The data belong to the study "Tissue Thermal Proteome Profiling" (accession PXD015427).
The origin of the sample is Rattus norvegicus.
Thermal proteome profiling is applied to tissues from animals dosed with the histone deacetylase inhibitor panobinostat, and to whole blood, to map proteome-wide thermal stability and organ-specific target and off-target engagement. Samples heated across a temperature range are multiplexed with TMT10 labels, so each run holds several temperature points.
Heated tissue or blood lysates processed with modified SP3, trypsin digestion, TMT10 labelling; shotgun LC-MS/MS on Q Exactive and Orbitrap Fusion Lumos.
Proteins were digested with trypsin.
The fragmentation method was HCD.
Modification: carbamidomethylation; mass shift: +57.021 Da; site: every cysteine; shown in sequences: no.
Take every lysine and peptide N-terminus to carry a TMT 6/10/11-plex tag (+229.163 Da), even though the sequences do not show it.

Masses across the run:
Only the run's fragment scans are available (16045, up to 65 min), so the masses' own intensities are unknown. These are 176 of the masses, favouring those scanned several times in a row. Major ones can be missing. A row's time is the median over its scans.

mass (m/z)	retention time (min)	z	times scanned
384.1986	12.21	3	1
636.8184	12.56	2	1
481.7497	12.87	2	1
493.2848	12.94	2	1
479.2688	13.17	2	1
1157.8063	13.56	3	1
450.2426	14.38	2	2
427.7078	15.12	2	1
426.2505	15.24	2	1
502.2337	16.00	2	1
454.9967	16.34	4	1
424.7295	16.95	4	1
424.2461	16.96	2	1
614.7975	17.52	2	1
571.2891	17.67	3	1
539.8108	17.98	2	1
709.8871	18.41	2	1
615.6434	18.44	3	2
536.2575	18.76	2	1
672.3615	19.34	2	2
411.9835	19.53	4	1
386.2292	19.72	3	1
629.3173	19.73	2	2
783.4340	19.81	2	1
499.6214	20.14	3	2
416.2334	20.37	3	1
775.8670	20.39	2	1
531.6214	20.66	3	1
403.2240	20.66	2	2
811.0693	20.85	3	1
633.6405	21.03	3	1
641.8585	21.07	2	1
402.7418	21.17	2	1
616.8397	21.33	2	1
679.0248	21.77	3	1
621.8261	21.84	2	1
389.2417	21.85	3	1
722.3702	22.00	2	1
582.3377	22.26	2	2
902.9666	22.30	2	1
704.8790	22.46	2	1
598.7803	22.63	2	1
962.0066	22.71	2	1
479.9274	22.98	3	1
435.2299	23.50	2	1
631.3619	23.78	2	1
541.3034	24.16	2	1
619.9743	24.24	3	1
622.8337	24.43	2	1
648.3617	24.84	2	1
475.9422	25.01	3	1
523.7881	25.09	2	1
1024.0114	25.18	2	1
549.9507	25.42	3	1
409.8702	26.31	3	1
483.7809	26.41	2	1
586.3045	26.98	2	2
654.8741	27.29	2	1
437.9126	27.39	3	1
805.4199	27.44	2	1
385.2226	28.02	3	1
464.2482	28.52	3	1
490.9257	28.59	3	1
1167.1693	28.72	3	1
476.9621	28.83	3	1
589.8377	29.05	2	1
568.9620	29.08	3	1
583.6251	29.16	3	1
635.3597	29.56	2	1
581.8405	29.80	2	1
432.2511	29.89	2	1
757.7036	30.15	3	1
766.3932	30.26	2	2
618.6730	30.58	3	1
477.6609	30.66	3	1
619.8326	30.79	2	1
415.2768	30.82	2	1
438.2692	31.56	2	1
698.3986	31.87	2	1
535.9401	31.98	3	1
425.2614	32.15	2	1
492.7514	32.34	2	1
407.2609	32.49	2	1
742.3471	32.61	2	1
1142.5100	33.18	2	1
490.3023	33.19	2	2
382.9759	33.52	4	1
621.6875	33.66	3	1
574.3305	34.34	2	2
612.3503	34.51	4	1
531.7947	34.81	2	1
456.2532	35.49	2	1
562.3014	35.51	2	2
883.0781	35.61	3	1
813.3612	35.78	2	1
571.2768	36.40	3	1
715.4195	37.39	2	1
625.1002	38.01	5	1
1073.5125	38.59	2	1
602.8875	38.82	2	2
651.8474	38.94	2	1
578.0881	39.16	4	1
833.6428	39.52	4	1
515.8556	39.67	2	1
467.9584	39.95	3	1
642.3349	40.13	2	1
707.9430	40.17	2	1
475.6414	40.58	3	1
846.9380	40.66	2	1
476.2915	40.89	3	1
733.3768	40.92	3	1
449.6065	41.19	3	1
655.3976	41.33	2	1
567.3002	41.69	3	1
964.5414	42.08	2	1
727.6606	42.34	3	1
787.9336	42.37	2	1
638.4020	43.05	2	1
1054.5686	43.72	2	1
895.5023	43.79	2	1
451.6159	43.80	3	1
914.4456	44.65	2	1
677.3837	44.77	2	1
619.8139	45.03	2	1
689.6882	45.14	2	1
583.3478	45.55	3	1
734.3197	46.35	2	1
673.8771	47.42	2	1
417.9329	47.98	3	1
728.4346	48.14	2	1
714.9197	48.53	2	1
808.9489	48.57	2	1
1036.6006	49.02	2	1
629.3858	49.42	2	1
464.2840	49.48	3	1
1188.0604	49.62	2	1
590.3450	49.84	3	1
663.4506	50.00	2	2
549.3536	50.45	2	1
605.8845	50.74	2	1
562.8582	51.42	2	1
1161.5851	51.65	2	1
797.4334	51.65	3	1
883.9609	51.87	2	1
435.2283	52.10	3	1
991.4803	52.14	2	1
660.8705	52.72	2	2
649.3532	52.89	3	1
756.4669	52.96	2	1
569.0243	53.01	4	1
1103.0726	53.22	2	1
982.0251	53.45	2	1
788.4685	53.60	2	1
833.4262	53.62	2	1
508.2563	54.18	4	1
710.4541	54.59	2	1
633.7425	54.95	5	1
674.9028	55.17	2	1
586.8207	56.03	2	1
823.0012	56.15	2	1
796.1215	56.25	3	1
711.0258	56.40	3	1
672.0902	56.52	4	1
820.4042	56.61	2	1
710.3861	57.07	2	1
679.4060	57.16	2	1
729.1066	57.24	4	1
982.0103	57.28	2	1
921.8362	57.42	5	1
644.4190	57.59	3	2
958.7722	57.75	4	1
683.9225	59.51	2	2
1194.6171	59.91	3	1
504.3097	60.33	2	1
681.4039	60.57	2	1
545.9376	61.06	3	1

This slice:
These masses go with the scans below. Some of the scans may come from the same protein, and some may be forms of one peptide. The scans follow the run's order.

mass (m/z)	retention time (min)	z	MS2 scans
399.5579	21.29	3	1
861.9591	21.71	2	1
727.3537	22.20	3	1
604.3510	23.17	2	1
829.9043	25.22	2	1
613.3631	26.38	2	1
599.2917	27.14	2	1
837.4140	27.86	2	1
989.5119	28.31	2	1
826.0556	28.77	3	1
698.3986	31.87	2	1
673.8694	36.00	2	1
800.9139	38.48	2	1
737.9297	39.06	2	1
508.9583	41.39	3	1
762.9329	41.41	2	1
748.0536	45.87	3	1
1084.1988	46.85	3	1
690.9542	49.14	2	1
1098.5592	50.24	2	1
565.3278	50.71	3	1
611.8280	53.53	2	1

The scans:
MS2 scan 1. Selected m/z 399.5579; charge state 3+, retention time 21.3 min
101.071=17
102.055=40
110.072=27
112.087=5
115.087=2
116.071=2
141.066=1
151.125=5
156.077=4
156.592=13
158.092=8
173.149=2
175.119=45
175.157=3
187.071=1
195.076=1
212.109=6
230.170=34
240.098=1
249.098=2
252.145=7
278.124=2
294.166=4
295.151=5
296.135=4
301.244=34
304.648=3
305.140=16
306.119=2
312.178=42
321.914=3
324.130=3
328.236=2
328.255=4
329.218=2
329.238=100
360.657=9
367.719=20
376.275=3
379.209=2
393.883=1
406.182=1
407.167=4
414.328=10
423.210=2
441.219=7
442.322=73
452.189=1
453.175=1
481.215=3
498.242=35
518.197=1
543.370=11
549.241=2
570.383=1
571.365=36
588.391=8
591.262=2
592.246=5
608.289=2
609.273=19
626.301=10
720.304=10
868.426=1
Identified fragments: y1 = 175.119, y2 = 312.178, y2^2 = 156.592, y3 = 441.219, y4 = 498.242, y5 = 626.301, y7 = 868.426, b1 = 329.238, b2 = 442.322, b3 = 571.365, y1-NH3 = 158.092, y2-H2O = 294.166, y2-NH3 = 295.151, y3-H2O = 423.210, y3-H2O^2 = 212.109, y4-NH3 = 481.215, y5-H2O = 608.289, y5-NH3 = 609.273, y5-H2O^2 = 304.648, y5-NH3^2 = 305.140, a1 = 301.244, a2 = 414.328, a3 = 543.370, prec-NH3^3 = 393.883, GE internal = 187.071, GEH-H2O internal = 306.119, GEH internal = 324.130, QGEH internal = 452.189, immonium Q = 101.071, immonium E = 102.055, immonium H = 110.072, immonium R-NH3 = 112.087, tag ion = 230.170
Candidate: VLEQGEHR 99%
Source protein: 3-hydroxyanthranilate 3,4-dioxygenase (Haao, P46953)

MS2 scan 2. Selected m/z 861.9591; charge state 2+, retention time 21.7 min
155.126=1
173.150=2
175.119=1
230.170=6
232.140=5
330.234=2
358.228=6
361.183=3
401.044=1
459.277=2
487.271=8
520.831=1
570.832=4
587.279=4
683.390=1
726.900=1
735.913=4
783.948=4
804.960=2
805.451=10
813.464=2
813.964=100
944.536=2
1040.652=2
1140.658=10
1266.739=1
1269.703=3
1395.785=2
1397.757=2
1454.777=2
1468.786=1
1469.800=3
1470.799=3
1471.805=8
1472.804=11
Identified fragments: nothing assigned
Candidate: unidentified

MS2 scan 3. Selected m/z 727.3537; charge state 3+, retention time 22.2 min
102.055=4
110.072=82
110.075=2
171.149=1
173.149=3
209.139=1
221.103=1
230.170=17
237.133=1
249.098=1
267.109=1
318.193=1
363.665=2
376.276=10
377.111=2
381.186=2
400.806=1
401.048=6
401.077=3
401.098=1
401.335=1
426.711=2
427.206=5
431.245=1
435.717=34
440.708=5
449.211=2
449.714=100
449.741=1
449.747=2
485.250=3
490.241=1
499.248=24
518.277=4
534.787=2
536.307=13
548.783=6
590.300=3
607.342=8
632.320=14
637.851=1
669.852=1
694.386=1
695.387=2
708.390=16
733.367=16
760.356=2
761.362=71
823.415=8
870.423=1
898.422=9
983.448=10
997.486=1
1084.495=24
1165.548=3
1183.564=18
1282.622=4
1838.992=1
Identified fragments: y1 = 376.276, y2 = 536.307, y3 = 607.342, y4 = 708.390, y5 = 823.415, y6 = 983.448, y7 = 1084.495, y8 = 1183.564, y9 = 1282.622, b3 = 431.245, b4 = 518.277, b5 = 632.320, b6 = 761.362, b7 = 898.422, b7^2 = 449.714, b8 = 997.486, b8^2 = 499.248, b9^2 = 548.783, y8-H2O = 1165.548, b7-H2O^2 = 440.708, b8-H2O^2 = 490.241, b10-H2O^2 = 590.300, a6 = 733.367, a7 = 870.423, HV-CO internal = 209.139, HV internal = 237.133, EH-H2O internal = 249.098, EH internal = 267.109, TCD internal = 377.111, immonium E = 102.055, immonium H = 110.072, tag ion = 230.170
Candidate: GSGSNEHVVTCDTACK 99%
Source protein: Transmembrane protein 214 (Tmem214, A1L1L2)

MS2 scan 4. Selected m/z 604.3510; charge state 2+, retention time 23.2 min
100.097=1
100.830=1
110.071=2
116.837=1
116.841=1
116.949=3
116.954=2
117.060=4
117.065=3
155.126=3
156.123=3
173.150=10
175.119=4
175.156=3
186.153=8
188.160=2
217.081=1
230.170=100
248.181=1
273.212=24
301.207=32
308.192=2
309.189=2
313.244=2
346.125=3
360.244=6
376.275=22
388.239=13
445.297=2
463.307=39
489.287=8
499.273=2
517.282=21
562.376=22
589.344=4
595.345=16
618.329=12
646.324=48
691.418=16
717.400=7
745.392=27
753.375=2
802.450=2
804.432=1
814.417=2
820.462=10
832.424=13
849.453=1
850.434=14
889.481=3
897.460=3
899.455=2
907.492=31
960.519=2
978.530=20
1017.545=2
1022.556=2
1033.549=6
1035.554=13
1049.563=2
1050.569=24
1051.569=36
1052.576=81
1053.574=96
Identified fragments: y1 = 376.275, y2 = 463.307, y3 = 562.376, y4 = 691.418, y5 = 820.462, y6 = 907.492, b1 = 301.207, b2 = 388.239, b3 = 517.282, b4 = 646.324, b5 = 745.392, b6 = 832.424, y2-H2O = 445.297, y5-H2O = 802.450, y6-H2O = 889.481, b3-H2O = 499.273, b6-H2O = 814.417, a1 = 273.212, a2 = 360.244, a3 = 489.287, a4 = 618.329, a5 = 717.400, a6 = 804.432, prec-H2O^2 = 595.345, SE internal = 217.081, SEE internal = 346.125, tag ion = 230.170
Candidate: ASEEVSK 99%
Source protein: Calcium binding protein 39-like (Cab39l, F7FIZ4)

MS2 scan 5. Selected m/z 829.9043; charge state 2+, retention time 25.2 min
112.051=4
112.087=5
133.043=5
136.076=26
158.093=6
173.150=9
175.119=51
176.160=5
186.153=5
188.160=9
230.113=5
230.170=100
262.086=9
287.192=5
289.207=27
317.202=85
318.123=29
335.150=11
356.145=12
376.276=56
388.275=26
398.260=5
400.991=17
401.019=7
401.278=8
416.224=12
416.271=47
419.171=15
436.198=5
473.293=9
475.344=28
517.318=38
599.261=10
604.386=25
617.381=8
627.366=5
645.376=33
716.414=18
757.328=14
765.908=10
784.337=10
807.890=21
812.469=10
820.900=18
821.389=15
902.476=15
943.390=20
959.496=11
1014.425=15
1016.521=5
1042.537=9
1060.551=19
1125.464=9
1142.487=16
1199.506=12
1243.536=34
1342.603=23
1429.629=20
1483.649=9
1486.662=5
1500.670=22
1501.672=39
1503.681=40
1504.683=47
Identified fragments: y1 = 175.119, y2 = 335.150, y3 = 436.198, y4 = 599.261, y6 = 757.328, y8 = 943.390, y9 = 1014.425, y10 = 1142.487, y11 = 1243.536, y12 = 1342.603, b1 = 317.202, b2 = 416.271, b3 = 517.318, b4 = 645.376, b5 = 716.414, b7 = 902.476, b8 = 959.496, b9 = 1060.551, y1-NH3 = 158.093, y2-NH3 = 318.123, y3-NH3 = 419.171, y10-NH3 = 1125.464, b2-H2O = 398.260, b4-H2O = 627.366, b9-H2O = 1042.537, a1 = 289.207, a2 = 388.275, a4 = 617.381, prec-H2O^2 = 820.900, prec-NH3^2 = 821.389, TQ internal = 230.113, TC internal = 262.086, immonium R-NH3 = 112.087, immonium C(cam) = 133.043, immonium Y = 136.076, tag ion = 230.170
Candidate: SVTQADAGTYTCR 99%
Source protein: Kin of IRRE-like protein 1 (Kirrel1, Q6X936)

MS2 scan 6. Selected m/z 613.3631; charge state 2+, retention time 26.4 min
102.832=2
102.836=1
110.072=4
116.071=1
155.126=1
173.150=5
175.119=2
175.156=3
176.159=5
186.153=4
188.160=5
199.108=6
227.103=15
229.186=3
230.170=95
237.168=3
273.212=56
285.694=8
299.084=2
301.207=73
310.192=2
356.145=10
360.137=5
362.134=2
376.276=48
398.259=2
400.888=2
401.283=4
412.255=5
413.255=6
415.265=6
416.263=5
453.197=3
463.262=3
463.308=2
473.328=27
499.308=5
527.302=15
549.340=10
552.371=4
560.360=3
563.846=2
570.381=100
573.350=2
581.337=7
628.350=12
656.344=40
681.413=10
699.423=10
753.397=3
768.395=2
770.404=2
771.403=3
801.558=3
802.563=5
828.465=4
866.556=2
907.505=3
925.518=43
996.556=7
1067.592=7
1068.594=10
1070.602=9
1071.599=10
Identified fragments: y1 = 376.276, y2 = 473.328, y3 = 570.381, y4 = 699.423, y5 = 828.465, y6 = 925.518, y6^2 = 463.262, b1 = 301.207, b2 = 398.259, b3 = 527.302, b4 = 656.344, b5 = 753.397, y3-H2O = 552.371, y4-H2O = 681.413, y6-H2O = 907.505, a1 = 273.212, a3 = 499.308, a4 = 628.350, PE-CO internal = 199.108, PE internal = 227.103, PEE internal = 356.145, PEEP internal = 453.197, tag ion = 230.170
Candidate: APEEPPK 99%
Source protein: Similar to human chromosome 1 open reading frame 52 (C2h1orf52, A0A8I6AL75)

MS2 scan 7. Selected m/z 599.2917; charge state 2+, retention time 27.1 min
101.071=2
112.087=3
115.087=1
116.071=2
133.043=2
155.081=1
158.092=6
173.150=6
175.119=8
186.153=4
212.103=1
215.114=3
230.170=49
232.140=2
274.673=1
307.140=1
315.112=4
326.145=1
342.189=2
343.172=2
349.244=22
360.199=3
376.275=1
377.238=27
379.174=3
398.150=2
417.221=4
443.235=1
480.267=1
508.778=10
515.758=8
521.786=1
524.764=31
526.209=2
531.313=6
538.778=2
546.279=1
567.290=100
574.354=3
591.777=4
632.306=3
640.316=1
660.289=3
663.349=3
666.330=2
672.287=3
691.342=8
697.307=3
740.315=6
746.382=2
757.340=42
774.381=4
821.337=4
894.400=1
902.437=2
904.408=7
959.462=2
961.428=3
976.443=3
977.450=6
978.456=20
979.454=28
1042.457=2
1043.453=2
Identified fragments: y1 = 175.119, y2 = 232.140, y3 = 360.199, y7 = 821.337, b1 = 377.238, b3 = 531.313, b4 = 691.342, y1-NH3 = 158.092, y2-NH3 = 215.114, y3-H2O = 342.189, y3-NH3 = 343.172, y4-CH4SO = 443.235, y6-CH4SO = 660.289, y7-CH4SO = 757.340, b5-CH4SO = 774.381, b6-CH4SO = 902.437, b7-CH4SO = 959.462, a1 = 349.244, a4 = 663.349, prec-CH4SO^2 = 567.290, immonium Q = 101.071, immonium R-NH3 = 112.087, immonium C(cam) = 133.043, tag ion = 230.170
Candidate: FPGCM[+15.9949]QGR 99%
Source protein: Phosphoenolpyruvate carboxykinase [GTP], mitochondrial (Pck2, F1LQJ7)

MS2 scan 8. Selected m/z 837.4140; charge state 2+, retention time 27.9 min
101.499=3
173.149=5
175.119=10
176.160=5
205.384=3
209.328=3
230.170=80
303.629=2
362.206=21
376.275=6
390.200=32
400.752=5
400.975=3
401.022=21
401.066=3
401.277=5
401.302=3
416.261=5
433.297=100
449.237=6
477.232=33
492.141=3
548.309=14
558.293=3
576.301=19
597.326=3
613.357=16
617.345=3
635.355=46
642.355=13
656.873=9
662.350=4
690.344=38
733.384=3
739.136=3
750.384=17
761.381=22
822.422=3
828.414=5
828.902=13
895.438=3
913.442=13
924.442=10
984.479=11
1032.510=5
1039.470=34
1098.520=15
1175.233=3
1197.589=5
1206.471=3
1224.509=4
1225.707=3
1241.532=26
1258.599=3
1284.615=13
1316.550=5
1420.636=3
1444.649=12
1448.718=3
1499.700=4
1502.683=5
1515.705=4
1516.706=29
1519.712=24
Identified fragments: y1 = 376.275, y2 = 433.297, y4 = 635.355, y5 = 750.384, y6 = 913.442, y7 = 984.479, y8 = 1098.520, y9 = 1197.589, y10 = 1284.615, b1 = 390.200, b2 = 477.232, b3 = 576.301, b4 = 690.344, b5 = 761.381, b6 = 924.442, b7 = 1039.470, b9 = 1241.532, y4-H2O = 617.345, y6-H2O = 895.438, b3-H2O = 558.293, b9-NH3 = 1224.509, a1 = 362.206, a2 = 449.237, a3 = 548.309, a4 = 662.350, a5 = 733.384, prec-H2O^2 = 828.414, prec-NH3^2 = 828.902, tag ion = 230.170
Candidate: CSVNAYDSDGK 99%
Source protein: Endothelial cell-selective adhesion molecule (Esam, Q6AYD4)

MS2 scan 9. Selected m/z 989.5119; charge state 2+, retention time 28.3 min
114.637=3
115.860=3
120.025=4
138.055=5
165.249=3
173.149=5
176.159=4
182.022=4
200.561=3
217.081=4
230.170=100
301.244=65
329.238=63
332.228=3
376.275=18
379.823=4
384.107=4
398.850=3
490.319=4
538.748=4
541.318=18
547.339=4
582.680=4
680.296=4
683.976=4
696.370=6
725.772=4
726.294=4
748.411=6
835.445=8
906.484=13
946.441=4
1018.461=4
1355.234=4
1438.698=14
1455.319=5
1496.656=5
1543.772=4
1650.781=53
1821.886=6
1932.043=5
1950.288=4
Identified fragments: y1 = 376.275, y2 = 490.319, y3 = 547.339, y6 = 748.411, y7 = 835.445, y8 = 906.484, b1 = 329.238, b3 = 541.318, a1 = 301.244, tag ion = 230.170
Candidate: VPDEEATTASGSGGNK 99%
Source protein: Leukosialin (Spn, P13838)

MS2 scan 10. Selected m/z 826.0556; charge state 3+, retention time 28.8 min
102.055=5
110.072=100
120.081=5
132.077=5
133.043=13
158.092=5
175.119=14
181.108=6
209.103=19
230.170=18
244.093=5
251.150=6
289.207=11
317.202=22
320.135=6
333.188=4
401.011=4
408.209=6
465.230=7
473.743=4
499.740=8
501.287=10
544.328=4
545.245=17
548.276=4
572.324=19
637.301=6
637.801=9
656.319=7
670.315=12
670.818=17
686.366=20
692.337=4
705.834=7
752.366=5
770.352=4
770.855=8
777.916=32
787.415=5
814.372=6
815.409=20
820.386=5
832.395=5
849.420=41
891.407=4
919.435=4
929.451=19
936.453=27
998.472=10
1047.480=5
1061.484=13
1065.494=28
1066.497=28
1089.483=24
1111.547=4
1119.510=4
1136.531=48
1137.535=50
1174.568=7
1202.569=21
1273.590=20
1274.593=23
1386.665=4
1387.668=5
Identified fragments: y1 = 175.119, y3 = 333.188, y5 = 548.276, y7 = 752.366, y8 = 849.420, y9 = 936.453, y10 = 1065.494, y11 = 1136.531, y12 = 1273.590, y12^2 = 637.301, y13 = 1386.665, b1 = 317.202, b3 = 501.287, b4 = 572.324, b5 = 686.366, b6 = 815.409, b7 = 929.451, b8 = 1089.483, b9 = 1202.569, b10^2 = 670.315, b11^2 = 705.834, b12^2 = 770.352, y1-NH3 = 158.092, y8-NH3 = 832.395, y10-H2O = 1047.480, y11-NH3 = 1119.510, a1 = 289.207, a4 = 544.328, a6 = 787.415, a8 = 1061.484, a9 = 1174.568, HA-CO internal = 181.108, HA internal = 209.103, NE internal = 244.093, LH internal = 251.150, immonium E = 102.055, immonium H = 110.072, immonium F = 120.081, immonium C(cam) = 133.043, tag ion = 230.170, y12^2 M+1 = 637.801, b10^2 M+1 = 670.818, b12^2 M+1 = 770.855, y10 M+1 = 1066.497, y11 M+1 = 1137.535, y12 M+1 = 1274.593, y13 M+1 = 1387.668
Candidate: SPSANENCLHAESPGFSQASR with an M+1 precursor 99%
Source protein: F-BAR and double SH3 domains protein 2 (Fchsd2, A0A0G2K219)

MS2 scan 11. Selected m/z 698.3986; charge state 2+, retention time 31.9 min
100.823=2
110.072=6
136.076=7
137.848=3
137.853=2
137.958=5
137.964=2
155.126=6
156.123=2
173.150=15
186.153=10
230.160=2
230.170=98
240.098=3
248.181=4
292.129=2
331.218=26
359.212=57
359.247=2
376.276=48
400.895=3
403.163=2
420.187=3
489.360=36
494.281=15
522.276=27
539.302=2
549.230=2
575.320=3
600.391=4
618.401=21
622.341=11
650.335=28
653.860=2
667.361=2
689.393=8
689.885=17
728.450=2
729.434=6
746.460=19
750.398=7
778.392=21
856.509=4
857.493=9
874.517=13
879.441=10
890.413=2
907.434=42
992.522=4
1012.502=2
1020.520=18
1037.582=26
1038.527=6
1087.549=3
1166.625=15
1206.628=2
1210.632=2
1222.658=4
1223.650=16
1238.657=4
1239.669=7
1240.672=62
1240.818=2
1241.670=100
Identified fragments: y1 = 376.276, y2 = 489.360, y3 = 618.401, y4 = 746.460, y5 = 874.517, y6 = 1037.582, b1 = 359.212, b2 = 522.276, b3 = 650.335, b4 = 778.392, b5 = 907.434, b6 = 1020.520, y1-NH3 = 359.247, y3-H2O = 600.391, y4-H2O = 728.450, y4-NH3 = 729.434, y5-H2O = 856.509, y5-NH3 = 857.493, b5-NH3 = 890.413, a1 = 331.218, a2 = 494.281, a3 = 622.341, a4 = 750.398, a5 = 879.441, a6 = 992.522, prec-H2O^2 = 689.393, prec-NH3^2 = 689.885, YQ internal = 292.129, YQQ internal = 420.187, YQQE internal = 549.230, immonium Y = 136.076, tag ion = 230.170
Candidate: EYQQELK 99%
Source protein: Dedicator of cytokinesis 8 (Dock8, A0A8I6A829)

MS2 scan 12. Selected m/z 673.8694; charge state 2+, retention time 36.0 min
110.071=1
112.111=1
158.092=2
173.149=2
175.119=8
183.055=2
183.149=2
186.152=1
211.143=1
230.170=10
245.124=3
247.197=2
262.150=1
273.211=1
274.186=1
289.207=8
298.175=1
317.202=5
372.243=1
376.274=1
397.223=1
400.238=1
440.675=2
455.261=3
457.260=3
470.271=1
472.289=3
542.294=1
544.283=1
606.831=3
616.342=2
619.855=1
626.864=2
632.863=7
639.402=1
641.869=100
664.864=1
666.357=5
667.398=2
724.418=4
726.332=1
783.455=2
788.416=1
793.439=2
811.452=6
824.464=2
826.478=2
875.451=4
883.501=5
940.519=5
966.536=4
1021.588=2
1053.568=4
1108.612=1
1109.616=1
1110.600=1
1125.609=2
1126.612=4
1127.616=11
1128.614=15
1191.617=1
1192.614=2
Identified fragments: y1 = 175.119, y2 = 262.150, y4 = 472.289, y6 = 616.342, y8 = 826.478, y9 = 883.501, b1 = 317.202, b6 = 788.416, b7 = 875.451, y1-NH3 = 158.092, y2-NH3 = 245.124, y4-NH3 = 455.261, y5-NH3 = 542.294, y10-CH4SO = 966.536, b2-CH4SO = 400.238, b3-CH4SO = 457.260, b5-CH4SO = 667.398, b6-CH4SO = 724.418, b7-CH4SO = 811.452, b9-CH4SO = 1021.588, a1 = 289.207, prec-CH4SO^2 = 641.869, prec-H2O^2 = 664.864, tag ion = 230.170
Candidate: SM[+15.9949]GPLGSPLSR 99%
Source protein: Phosphoenolpyruvate carboxykinase [GTP], mitochondrial (Pck2, F1LQJ7)

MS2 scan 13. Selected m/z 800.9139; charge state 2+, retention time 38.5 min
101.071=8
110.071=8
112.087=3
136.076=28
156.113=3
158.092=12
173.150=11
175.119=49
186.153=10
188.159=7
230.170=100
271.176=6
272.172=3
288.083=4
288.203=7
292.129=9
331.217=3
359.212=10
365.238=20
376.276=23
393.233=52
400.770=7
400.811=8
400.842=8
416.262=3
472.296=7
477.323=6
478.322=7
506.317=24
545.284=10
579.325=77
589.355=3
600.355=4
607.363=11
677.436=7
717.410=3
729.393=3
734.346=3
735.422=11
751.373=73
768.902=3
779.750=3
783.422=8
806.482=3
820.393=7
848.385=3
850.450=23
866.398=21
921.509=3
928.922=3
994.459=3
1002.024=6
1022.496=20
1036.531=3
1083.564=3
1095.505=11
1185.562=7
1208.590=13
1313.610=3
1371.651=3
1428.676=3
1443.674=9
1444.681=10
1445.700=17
Identified fragments: y1 = 175.119, y2 = 288.203, y3 = 416.262, y4 = 579.325, y6 = 751.373, y7 = 866.398, y8 = 994.459, y9 = 1095.505, y10 = 1208.590, b1 = 393.233, b2 = 506.317, b3 = 607.363, b4 = 735.422, b5 = 850.450, b7 = 1022.496, b8 = 1185.562, b9 = 1313.610, y1-NH3 = 158.092, y2-NH3 = 271.176, y6-NH3 = 734.346, y7-H2O = 848.385, b3-H2O = 589.355, b4-H2O = 717.410, a1 = 365.238, a2 = 478.322, N[+0.9840]GD internal = 288.083, YQ internal = 292.129, immonium Q = 101.071, immonium R-NH3 = 112.087, immonium Y = 136.076, tag ion = 230.170
Candidate: YITQN[+0.9840]GDYQLR 99%
Source protein: AP-1 complex subunit mu-1 (Ap1m1, Q32Q06)

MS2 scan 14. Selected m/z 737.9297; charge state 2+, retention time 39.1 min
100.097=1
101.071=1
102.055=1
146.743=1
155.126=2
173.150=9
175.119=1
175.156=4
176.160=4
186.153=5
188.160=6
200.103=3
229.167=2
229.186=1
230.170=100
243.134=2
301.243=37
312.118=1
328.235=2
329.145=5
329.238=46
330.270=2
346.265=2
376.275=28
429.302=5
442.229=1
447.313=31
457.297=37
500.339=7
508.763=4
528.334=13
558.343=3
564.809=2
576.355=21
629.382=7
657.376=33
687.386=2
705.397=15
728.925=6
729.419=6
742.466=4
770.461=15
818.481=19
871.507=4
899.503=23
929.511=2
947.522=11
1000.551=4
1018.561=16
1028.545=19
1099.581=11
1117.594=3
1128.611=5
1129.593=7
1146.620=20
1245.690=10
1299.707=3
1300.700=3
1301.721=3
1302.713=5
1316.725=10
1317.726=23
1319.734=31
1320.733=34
Identified fragments: y1 = 376.275, y2 = 447.313, y3 = 576.355, y4 = 705.397, y5 = 818.481, y6 = 947.522, y7 = 1018.561, y8 = 1146.620, b1 = 329.238, b2 = 457.297, b3 = 528.334, b4 = 657.376, b5 = 770.461, b6 = 899.503, b7 = 1028.545, b8 = 1099.581, y3-H2O = 558.343, y4-H2O = 687.386, y6-H2O = 929.511, y7-H2O = 1000.551, y8-H2O = 1128.611, y8-NH3 = 1129.593, y8-H2O^2 = 564.809, a1 = 301.243, a2 = 429.302, a3 = 500.339, a4 = 629.382, a5 = 742.466, a6 = 871.507, prec-H2O^2 = 728.925, prec-NH3^2 = 729.419, QA internal = 200.103, EL internal = 243.134, QAE internal = 329.145, QAEL internal = 442.229, immonium Q = 101.071, immonium E = 102.055, tag ion = 230.170
Candidate: VQAELEEAK 99%
Source protein: Lamin B2 (Lmnb2, D3ZLC1)

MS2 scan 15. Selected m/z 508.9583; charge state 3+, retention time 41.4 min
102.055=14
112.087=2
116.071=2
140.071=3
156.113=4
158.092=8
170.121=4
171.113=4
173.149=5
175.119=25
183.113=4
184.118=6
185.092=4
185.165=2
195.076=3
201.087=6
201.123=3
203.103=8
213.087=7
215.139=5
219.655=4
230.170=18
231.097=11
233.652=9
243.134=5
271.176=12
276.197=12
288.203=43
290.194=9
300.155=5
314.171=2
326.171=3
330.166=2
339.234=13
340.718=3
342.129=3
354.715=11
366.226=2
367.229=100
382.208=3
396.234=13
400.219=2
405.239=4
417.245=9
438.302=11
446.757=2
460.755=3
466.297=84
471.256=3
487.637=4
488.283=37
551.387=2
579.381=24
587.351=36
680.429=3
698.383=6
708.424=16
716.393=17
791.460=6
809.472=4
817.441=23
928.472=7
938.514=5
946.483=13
Identified fragments: y1 = 175.119, y2 = 288.203, y3 = 417.245, y4 = 488.283, y5 = 587.351, y6 = 716.393, y7 = 817.441, y8 = 946.483, b1 = 367.229, b1^2 = 184.118, b2 = 466.297, b2^2 = 233.652, b3 = 579.381, b3^2 = 290.194, b4 = 708.424, b4^2 = 354.715, b5 = 809.472, b5^2 = 405.239, b6 = 938.514, y1-NH3 = 158.092, y2-NH3 = 271.176, y3-NH3 = 400.219, y4-NH3 = 471.256, y6-H2O = 698.383, y8-H2O = 928.472, b5-H2O = 791.460, b5-H2O^2 = 396.234, b6-H2O^2 = 460.755, a1 = 339.234, a2 = 438.302, a3 = 551.387, a4 = 680.429, VA internal = 171.113, AE internal = 201.087, ET-CO internal = 203.103, ET-H2O internal = 213.087, LE-CO internal = 215.139, ET internal = 231.097, LE internal = 243.134, EVA internal = 300.155, AEL internal = 314.171, TEV internal = 330.166, immonium E = 102.055, immonium R-NH3 = 112.087, tag ion = 230.170
Candidate: HVLETEVAELR 99%
Source protein: Lamin B2 (Lmnb2, D3ZLC1)

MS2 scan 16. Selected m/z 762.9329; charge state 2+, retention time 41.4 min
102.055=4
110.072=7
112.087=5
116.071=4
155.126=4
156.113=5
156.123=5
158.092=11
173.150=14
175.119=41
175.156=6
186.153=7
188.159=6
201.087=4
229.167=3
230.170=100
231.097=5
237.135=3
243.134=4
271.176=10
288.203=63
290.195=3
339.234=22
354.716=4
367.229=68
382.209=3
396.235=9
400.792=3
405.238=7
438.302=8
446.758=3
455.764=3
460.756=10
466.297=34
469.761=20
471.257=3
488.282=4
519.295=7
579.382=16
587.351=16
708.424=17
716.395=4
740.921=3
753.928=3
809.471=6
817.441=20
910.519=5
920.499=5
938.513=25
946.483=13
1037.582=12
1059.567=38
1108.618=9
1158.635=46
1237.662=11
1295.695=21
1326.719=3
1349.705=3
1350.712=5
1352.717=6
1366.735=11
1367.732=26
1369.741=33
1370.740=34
Same neutral mass as scan 15, in a different charge state and at about the same time. The peaks in common include scan 15's b6, y1, y2, y4, y5, y6, y7 and y8.
Identified fragments: y1 = 175.119, y2 = 288.203, y4 = 488.282, y5 = 587.351, y6 = 716.395, y7 = 817.441, y8 = 946.483, y9 = 1059.567, y10 = 1158.635, b1 = 367.229, b2 = 466.297, b3 = 579.382, b4 = 708.424, b5 = 809.471, b5^2 = 405.238, b6 = 938.513, b6^2 = 469.761, b7 = 1037.582, b7^2 = 519.295, b8 = 1108.618, b9 = 1237.662, y1-NH3 = 158.092, y2-NH3 = 271.176, y4-NH3 = 471.257, b5-H2O^2 = 396.235, b6-H2O = 920.499, b6-H2O^2 = 460.756, a1 = 339.234, a2 = 438.302, a6 = 910.519, prec-H2O^2 = 753.928, AE internal = 201.087, ET internal = 231.097, LE internal = 243.134, immonium E = 102.055, immonium H = 110.072, immonium R-NH3 = 112.087, tag ion = 230.170
Candidate: HVLETEVAELR 99%
Source protein: Lamin B2 (Lmnb2, D3ZLC1)

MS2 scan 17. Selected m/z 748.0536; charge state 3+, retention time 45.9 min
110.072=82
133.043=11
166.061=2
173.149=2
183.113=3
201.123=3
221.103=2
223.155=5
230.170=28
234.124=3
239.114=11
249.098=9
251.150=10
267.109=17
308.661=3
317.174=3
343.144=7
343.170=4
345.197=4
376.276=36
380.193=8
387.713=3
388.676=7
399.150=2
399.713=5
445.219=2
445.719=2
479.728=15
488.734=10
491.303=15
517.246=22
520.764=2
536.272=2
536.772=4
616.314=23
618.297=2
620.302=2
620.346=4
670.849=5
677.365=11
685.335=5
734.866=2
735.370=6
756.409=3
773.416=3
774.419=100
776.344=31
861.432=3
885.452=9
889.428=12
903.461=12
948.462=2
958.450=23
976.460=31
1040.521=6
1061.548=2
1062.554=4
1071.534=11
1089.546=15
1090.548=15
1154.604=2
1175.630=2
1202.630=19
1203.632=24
Identified fragments: y1 = 376.276, y2 = 491.303, y3 = 620.346, y4 = 677.365, y5 = 774.419, y5^2 = 387.713, y6 = 903.461, y7 = 1040.521, y7^2 = 520.764, b1 = 345.197, b3 = 517.246, b4 = 616.314, b5 = 776.344, b6 = 889.428, b7 = 976.460, b8 = 1089.546, b9 = 1202.630, b11^2 = 734.866, y5-H2O = 756.409, y6-H2O = 885.452, b7-H2O = 958.450, b8-H2O = 1071.534, a6 = 861.432, a7 = 948.462, a8 = 1061.548, IS-H2O internal = 183.113, IS internal = 201.123, LH-CO internal = 223.155, HE-CO internal = 239.114, HE-H2O internal = 249.098, LH internal = 251.150, HE internal = 267.109, LHE internal = 380.193, PGED internal = 399.150, immonium H = 110.072, immonium C(cam) = 133.043, tag ion = 230.170, b8 M+1 = 1090.548, b9 M+1 = 1203.632
Candidate: N[+0.9840]GDVCISILHEPGEDK 99%
Source protein: Ubiquitin-conjugating enzyme E2 G1 (Ube2g1, P62255)

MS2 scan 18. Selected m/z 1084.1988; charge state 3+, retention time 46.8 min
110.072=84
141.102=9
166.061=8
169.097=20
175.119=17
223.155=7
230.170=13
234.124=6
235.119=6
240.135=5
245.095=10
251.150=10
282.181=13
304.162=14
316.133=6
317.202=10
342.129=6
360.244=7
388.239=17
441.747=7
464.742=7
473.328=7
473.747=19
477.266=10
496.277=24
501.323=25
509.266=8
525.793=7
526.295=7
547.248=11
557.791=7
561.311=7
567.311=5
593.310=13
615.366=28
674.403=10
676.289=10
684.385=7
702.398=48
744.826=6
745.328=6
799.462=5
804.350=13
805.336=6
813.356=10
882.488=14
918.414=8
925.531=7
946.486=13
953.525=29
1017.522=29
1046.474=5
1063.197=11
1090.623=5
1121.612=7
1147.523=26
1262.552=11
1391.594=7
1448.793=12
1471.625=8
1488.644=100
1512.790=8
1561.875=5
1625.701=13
Identified fragments: y1 = 175.119, y2 = 304.162, y4 = 547.248, y5 = 676.289, y6 = 805.336, y7 = 918.414, y8 = 1046.474, y9 = 1147.523, y10 = 1262.552, y11 = 1391.594, y12 = 1488.644, y12^2 = 744.826, y13 = 1625.701, y13^2 = 813.356, b1 = 317.202, b2 = 388.239, b3 = 501.323, b4 = 615.366, b5 = 702.398, b7 = 946.486, b8 = 1017.522, b13 = 1512.790, y12-NH3 = 1471.625, y13-H2O^2 = 804.350, b5-H2O = 684.385, b7-CH4SO = 882.488, b8-CH4SO = 953.525, b10-CH4SO = 1121.612, b13-CH4SO = 1448.793, b14-CH4SO = 1561.875, a2 = 360.244, a3 = 473.328, a5 = 674.403, AP-CO internal = 141.102, AP internal = 169.097, IH-CO internal = 223.155, HP internal = 235.119, APA internal = 240.135, PM[+15.9949] internal = 245.095, IH internal = 251.150, PAL internal = 282.181, PM[+15.9949]A internal = 316.133, PED internal = 342.129, PALVD internal = 496.277, immonium H = 110.072, tag ion = 230.170, y12^2 M+1 = 745.328
Candidate: SAINSPM[+15.9949]APALVDIHPEDTQLEENEER 99%
Source protein: Parvin, beta (Parvb, A0A8I5Y6N4)

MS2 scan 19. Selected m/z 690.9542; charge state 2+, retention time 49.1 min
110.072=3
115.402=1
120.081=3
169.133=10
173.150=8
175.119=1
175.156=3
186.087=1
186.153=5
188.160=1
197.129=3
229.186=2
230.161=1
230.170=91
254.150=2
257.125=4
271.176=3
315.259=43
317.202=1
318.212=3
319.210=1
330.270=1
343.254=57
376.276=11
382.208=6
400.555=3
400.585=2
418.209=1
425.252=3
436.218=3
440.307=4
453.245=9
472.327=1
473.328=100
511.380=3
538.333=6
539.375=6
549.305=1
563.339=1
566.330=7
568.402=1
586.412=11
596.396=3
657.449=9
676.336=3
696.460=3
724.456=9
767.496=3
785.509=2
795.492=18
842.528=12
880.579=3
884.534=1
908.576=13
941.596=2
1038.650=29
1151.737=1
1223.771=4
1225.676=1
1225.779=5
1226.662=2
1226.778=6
Identified fragments: y1 = 376.276, y2 = 473.328, y3 = 586.412, y4 = 657.449, y5 = 785.509, y6 = 842.528, y7 = 941.596, y8 = 1038.650, b1 = 343.254, b2 = 440.307, b3 = 539.375, b4 = 596.396, b5 = 724.456, b6 = 795.492, b7 = 908.576, y3-H2O = 568.402, a1 = 315.259, a3 = 511.380, a5 = 696.460, a6 = 767.496, a7 = 880.579, PV-CO internal = 169.133, GQ internal = 186.087, PV internal = 197.129, PVG internal = 254.150, GQA internal = 257.125, PVGQ internal = 382.208, PVGQA internal = 453.245, PVGQAL internal = 566.330, tag ion = 230.170
Candidate: LPVGQALPK 99%
Source protein: Agrin (Agrn, P25304)

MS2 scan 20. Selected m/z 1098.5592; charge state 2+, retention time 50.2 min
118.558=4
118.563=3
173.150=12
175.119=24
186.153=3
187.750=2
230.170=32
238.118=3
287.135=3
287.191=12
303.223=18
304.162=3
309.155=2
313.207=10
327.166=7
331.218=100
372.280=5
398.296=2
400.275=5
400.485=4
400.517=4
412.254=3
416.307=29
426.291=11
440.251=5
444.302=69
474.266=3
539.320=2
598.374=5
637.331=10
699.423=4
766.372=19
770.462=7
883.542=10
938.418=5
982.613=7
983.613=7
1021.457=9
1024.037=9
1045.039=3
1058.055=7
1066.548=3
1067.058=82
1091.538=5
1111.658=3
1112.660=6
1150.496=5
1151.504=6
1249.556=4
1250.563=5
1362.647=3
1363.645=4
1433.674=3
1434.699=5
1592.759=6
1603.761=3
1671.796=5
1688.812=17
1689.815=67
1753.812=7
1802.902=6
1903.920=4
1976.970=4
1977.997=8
Identified fragments: y1 = 175.119, y2 = 304.162, y4 = 474.266, y5 = 637.331, y6 = 766.372, y8 = 938.418, b1 = 331.218, b2 = 444.302, b4 = 598.374, b5 = 699.423, b6 = 770.462, b7 = 883.542, b8 = 982.613, b9 = 1111.658, y2-NH3 = 287.135, y9-CH4SO = 1021.457, y10-CH4SO = 1150.496, y12-CH4SO = 1362.647, y16-CH4SO = 1688.812, b2-H2O = 426.291, a1 = 303.223, a2 = 416.307, PGTA internal = 327.166, PGTAL internal = 440.251, PGTALV internal = 539.320, tag ion = 230.170, b8 M+1 = 983.613, y10-CH4SO M+1 = 1151.504, y12-CH4SO M+1 = 1363.645
Candidate: TIPGTALVEM[+15.9949]GDEYAVER 99%
Source protein: Heterogeneous nuclear ribonucleoprotein L-like (Hnrnpll, A0ABK0M262)

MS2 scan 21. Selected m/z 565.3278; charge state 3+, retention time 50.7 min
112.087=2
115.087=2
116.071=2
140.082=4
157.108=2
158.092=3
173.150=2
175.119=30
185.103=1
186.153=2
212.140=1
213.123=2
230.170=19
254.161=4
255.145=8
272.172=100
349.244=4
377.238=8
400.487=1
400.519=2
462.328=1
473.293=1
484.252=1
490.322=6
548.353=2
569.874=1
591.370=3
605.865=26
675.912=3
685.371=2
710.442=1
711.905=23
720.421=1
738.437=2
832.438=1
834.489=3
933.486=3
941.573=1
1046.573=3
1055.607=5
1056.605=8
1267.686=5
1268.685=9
Identified fragments: y1 = 175.119, y2 = 272.172, y4 = 484.252, b1 = 377.238, b2 = 490.322, b3 = 591.370, b4 = 738.437, b5^2 = 548.353, b6^2 = 605.865, b8^2 = 711.905, y1-H2O = 157.108, y1-NH3 = 158.092, y2-H2O = 254.161, y2-NH3 = 255.145, b4-H2O = 720.421, a1 = 349.244, a2 = 462.328, a4 = 710.442, KD internal = 473.293, KDPD internal = 685.371, immonium R-NH3 = 112.087, tag ion = 230.170
Candidate: FLTFKDPDPR 99%
Source protein: Mitochondrial ribosomal protein L39 (Mrpl39, A0A8I6A9P7)

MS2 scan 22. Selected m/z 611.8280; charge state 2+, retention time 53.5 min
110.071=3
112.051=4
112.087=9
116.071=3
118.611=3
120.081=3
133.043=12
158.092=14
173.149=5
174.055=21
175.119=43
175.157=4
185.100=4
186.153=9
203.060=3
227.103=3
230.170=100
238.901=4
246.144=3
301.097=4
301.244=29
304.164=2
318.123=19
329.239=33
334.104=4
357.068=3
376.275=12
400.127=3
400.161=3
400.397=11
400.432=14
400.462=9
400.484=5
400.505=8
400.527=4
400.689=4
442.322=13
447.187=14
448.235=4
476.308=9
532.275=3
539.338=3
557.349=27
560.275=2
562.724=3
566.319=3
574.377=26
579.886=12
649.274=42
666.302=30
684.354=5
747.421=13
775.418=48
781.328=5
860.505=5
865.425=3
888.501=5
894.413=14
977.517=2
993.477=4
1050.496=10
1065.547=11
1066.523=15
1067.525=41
Identified fragments: y1 = 175.119, y3 = 448.235, y4 = 666.302, y5 = 781.328, y6 = 894.413, b1 = 329.239, b2 = 442.322, b3 = 557.349, b4 = 775.418, b5 = 888.501, y1-NH3 = 158.092, y2-NH3 = 318.123, y4-NH3 = 649.274, b3-H2O = 539.338, a1 = 301.244, a4 = 747.421, a5 = 860.505, DW[+31.9898] internal = 334.104, LDW[+31.9898] internal = 447.187, LDW[+31.9898]I internal = 560.275, immonium R-NH3 = 112.087, immonium C(cam) = 133.043, tag ion = 230.170
Candidate: VLDW[+31.9898]ICR 90%
Source protein: Phosphoenolpyruvate carboxykinase [GTP], mitochondrial (Pck2, F1LQJ7)

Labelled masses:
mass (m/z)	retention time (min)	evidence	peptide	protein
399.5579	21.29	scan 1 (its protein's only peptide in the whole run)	VLEQGEHR	Haao (rests on one peptide)
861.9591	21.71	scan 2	not assigned	-
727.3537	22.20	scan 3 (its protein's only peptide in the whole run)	GSGSNEHVVTCDTACK	Tmem214 (rests on one peptide)
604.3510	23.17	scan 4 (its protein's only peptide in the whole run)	ASEEVSK	Cab39l (rests on one peptide)
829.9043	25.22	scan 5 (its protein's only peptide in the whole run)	SVTQADAGTYTCR	Kirrel1 (rests on one peptide)
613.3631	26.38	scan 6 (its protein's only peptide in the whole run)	APEEPPK	C2h1orf52 (rests on one peptide)
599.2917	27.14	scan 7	FPGCM[+15.9949]QGR	Pck2
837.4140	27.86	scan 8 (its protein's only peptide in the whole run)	CSVNAYDSDGK	Esam (rests on one peptide)
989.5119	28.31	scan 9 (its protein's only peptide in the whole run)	VPDEEATTASGSGGNK	Spn (rests on one peptide)
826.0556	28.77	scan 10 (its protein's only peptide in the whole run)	SPSANENCLHAESPGFSQASR with an M+1 precursor	Fchsd2 (rests on one peptide)
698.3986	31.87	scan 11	EYQQELK	Dock8
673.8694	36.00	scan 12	SM[+15.9949]GPLGSPLSR	Pck2
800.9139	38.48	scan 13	YITQN[+0.9840]GDYQLR	Ap1m1
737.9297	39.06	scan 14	VQAELEEAK	Lmnb2
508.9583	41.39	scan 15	HVLETEVAELR	Lmnb2
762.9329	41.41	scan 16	HVLETEVAELR	Lmnb2
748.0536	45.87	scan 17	N[+0.9840]GDVCISILHEPGEDK	Ube2g1
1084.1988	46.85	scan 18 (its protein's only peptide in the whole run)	SAINSPM[+15.9949]APALVDIHPEDTQLEENEER	Parvb (rests on one peptide)
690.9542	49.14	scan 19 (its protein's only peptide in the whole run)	LPVGQALPK	Agrn (rests on one peptide)
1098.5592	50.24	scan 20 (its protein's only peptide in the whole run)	TIPGTALVEM[+15.9949]GDEYAVER	Hnrnpll (rests on one peptide)
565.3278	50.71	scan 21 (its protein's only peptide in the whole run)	FLTFKDPDPR	Mrpl39 (rests on one peptide)
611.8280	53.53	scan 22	VLDW[+31.9898]ICR	Pck2

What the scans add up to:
- Scans 7, 12 and 22: 3 peptides of Phosphoenolpyruvate carboxykinase [GTP], mitochondrial (Pck2, F1LQJ7). These scans cover residues 175-182, 190-200 and 581-587 of its 667 residues.
- Scans 14, 15 and 16: 2 peptides of Lamin B2 (Lmnb2, D3ZLC1). These scans cover residues 120-128 and 167-177 of its 640 residues.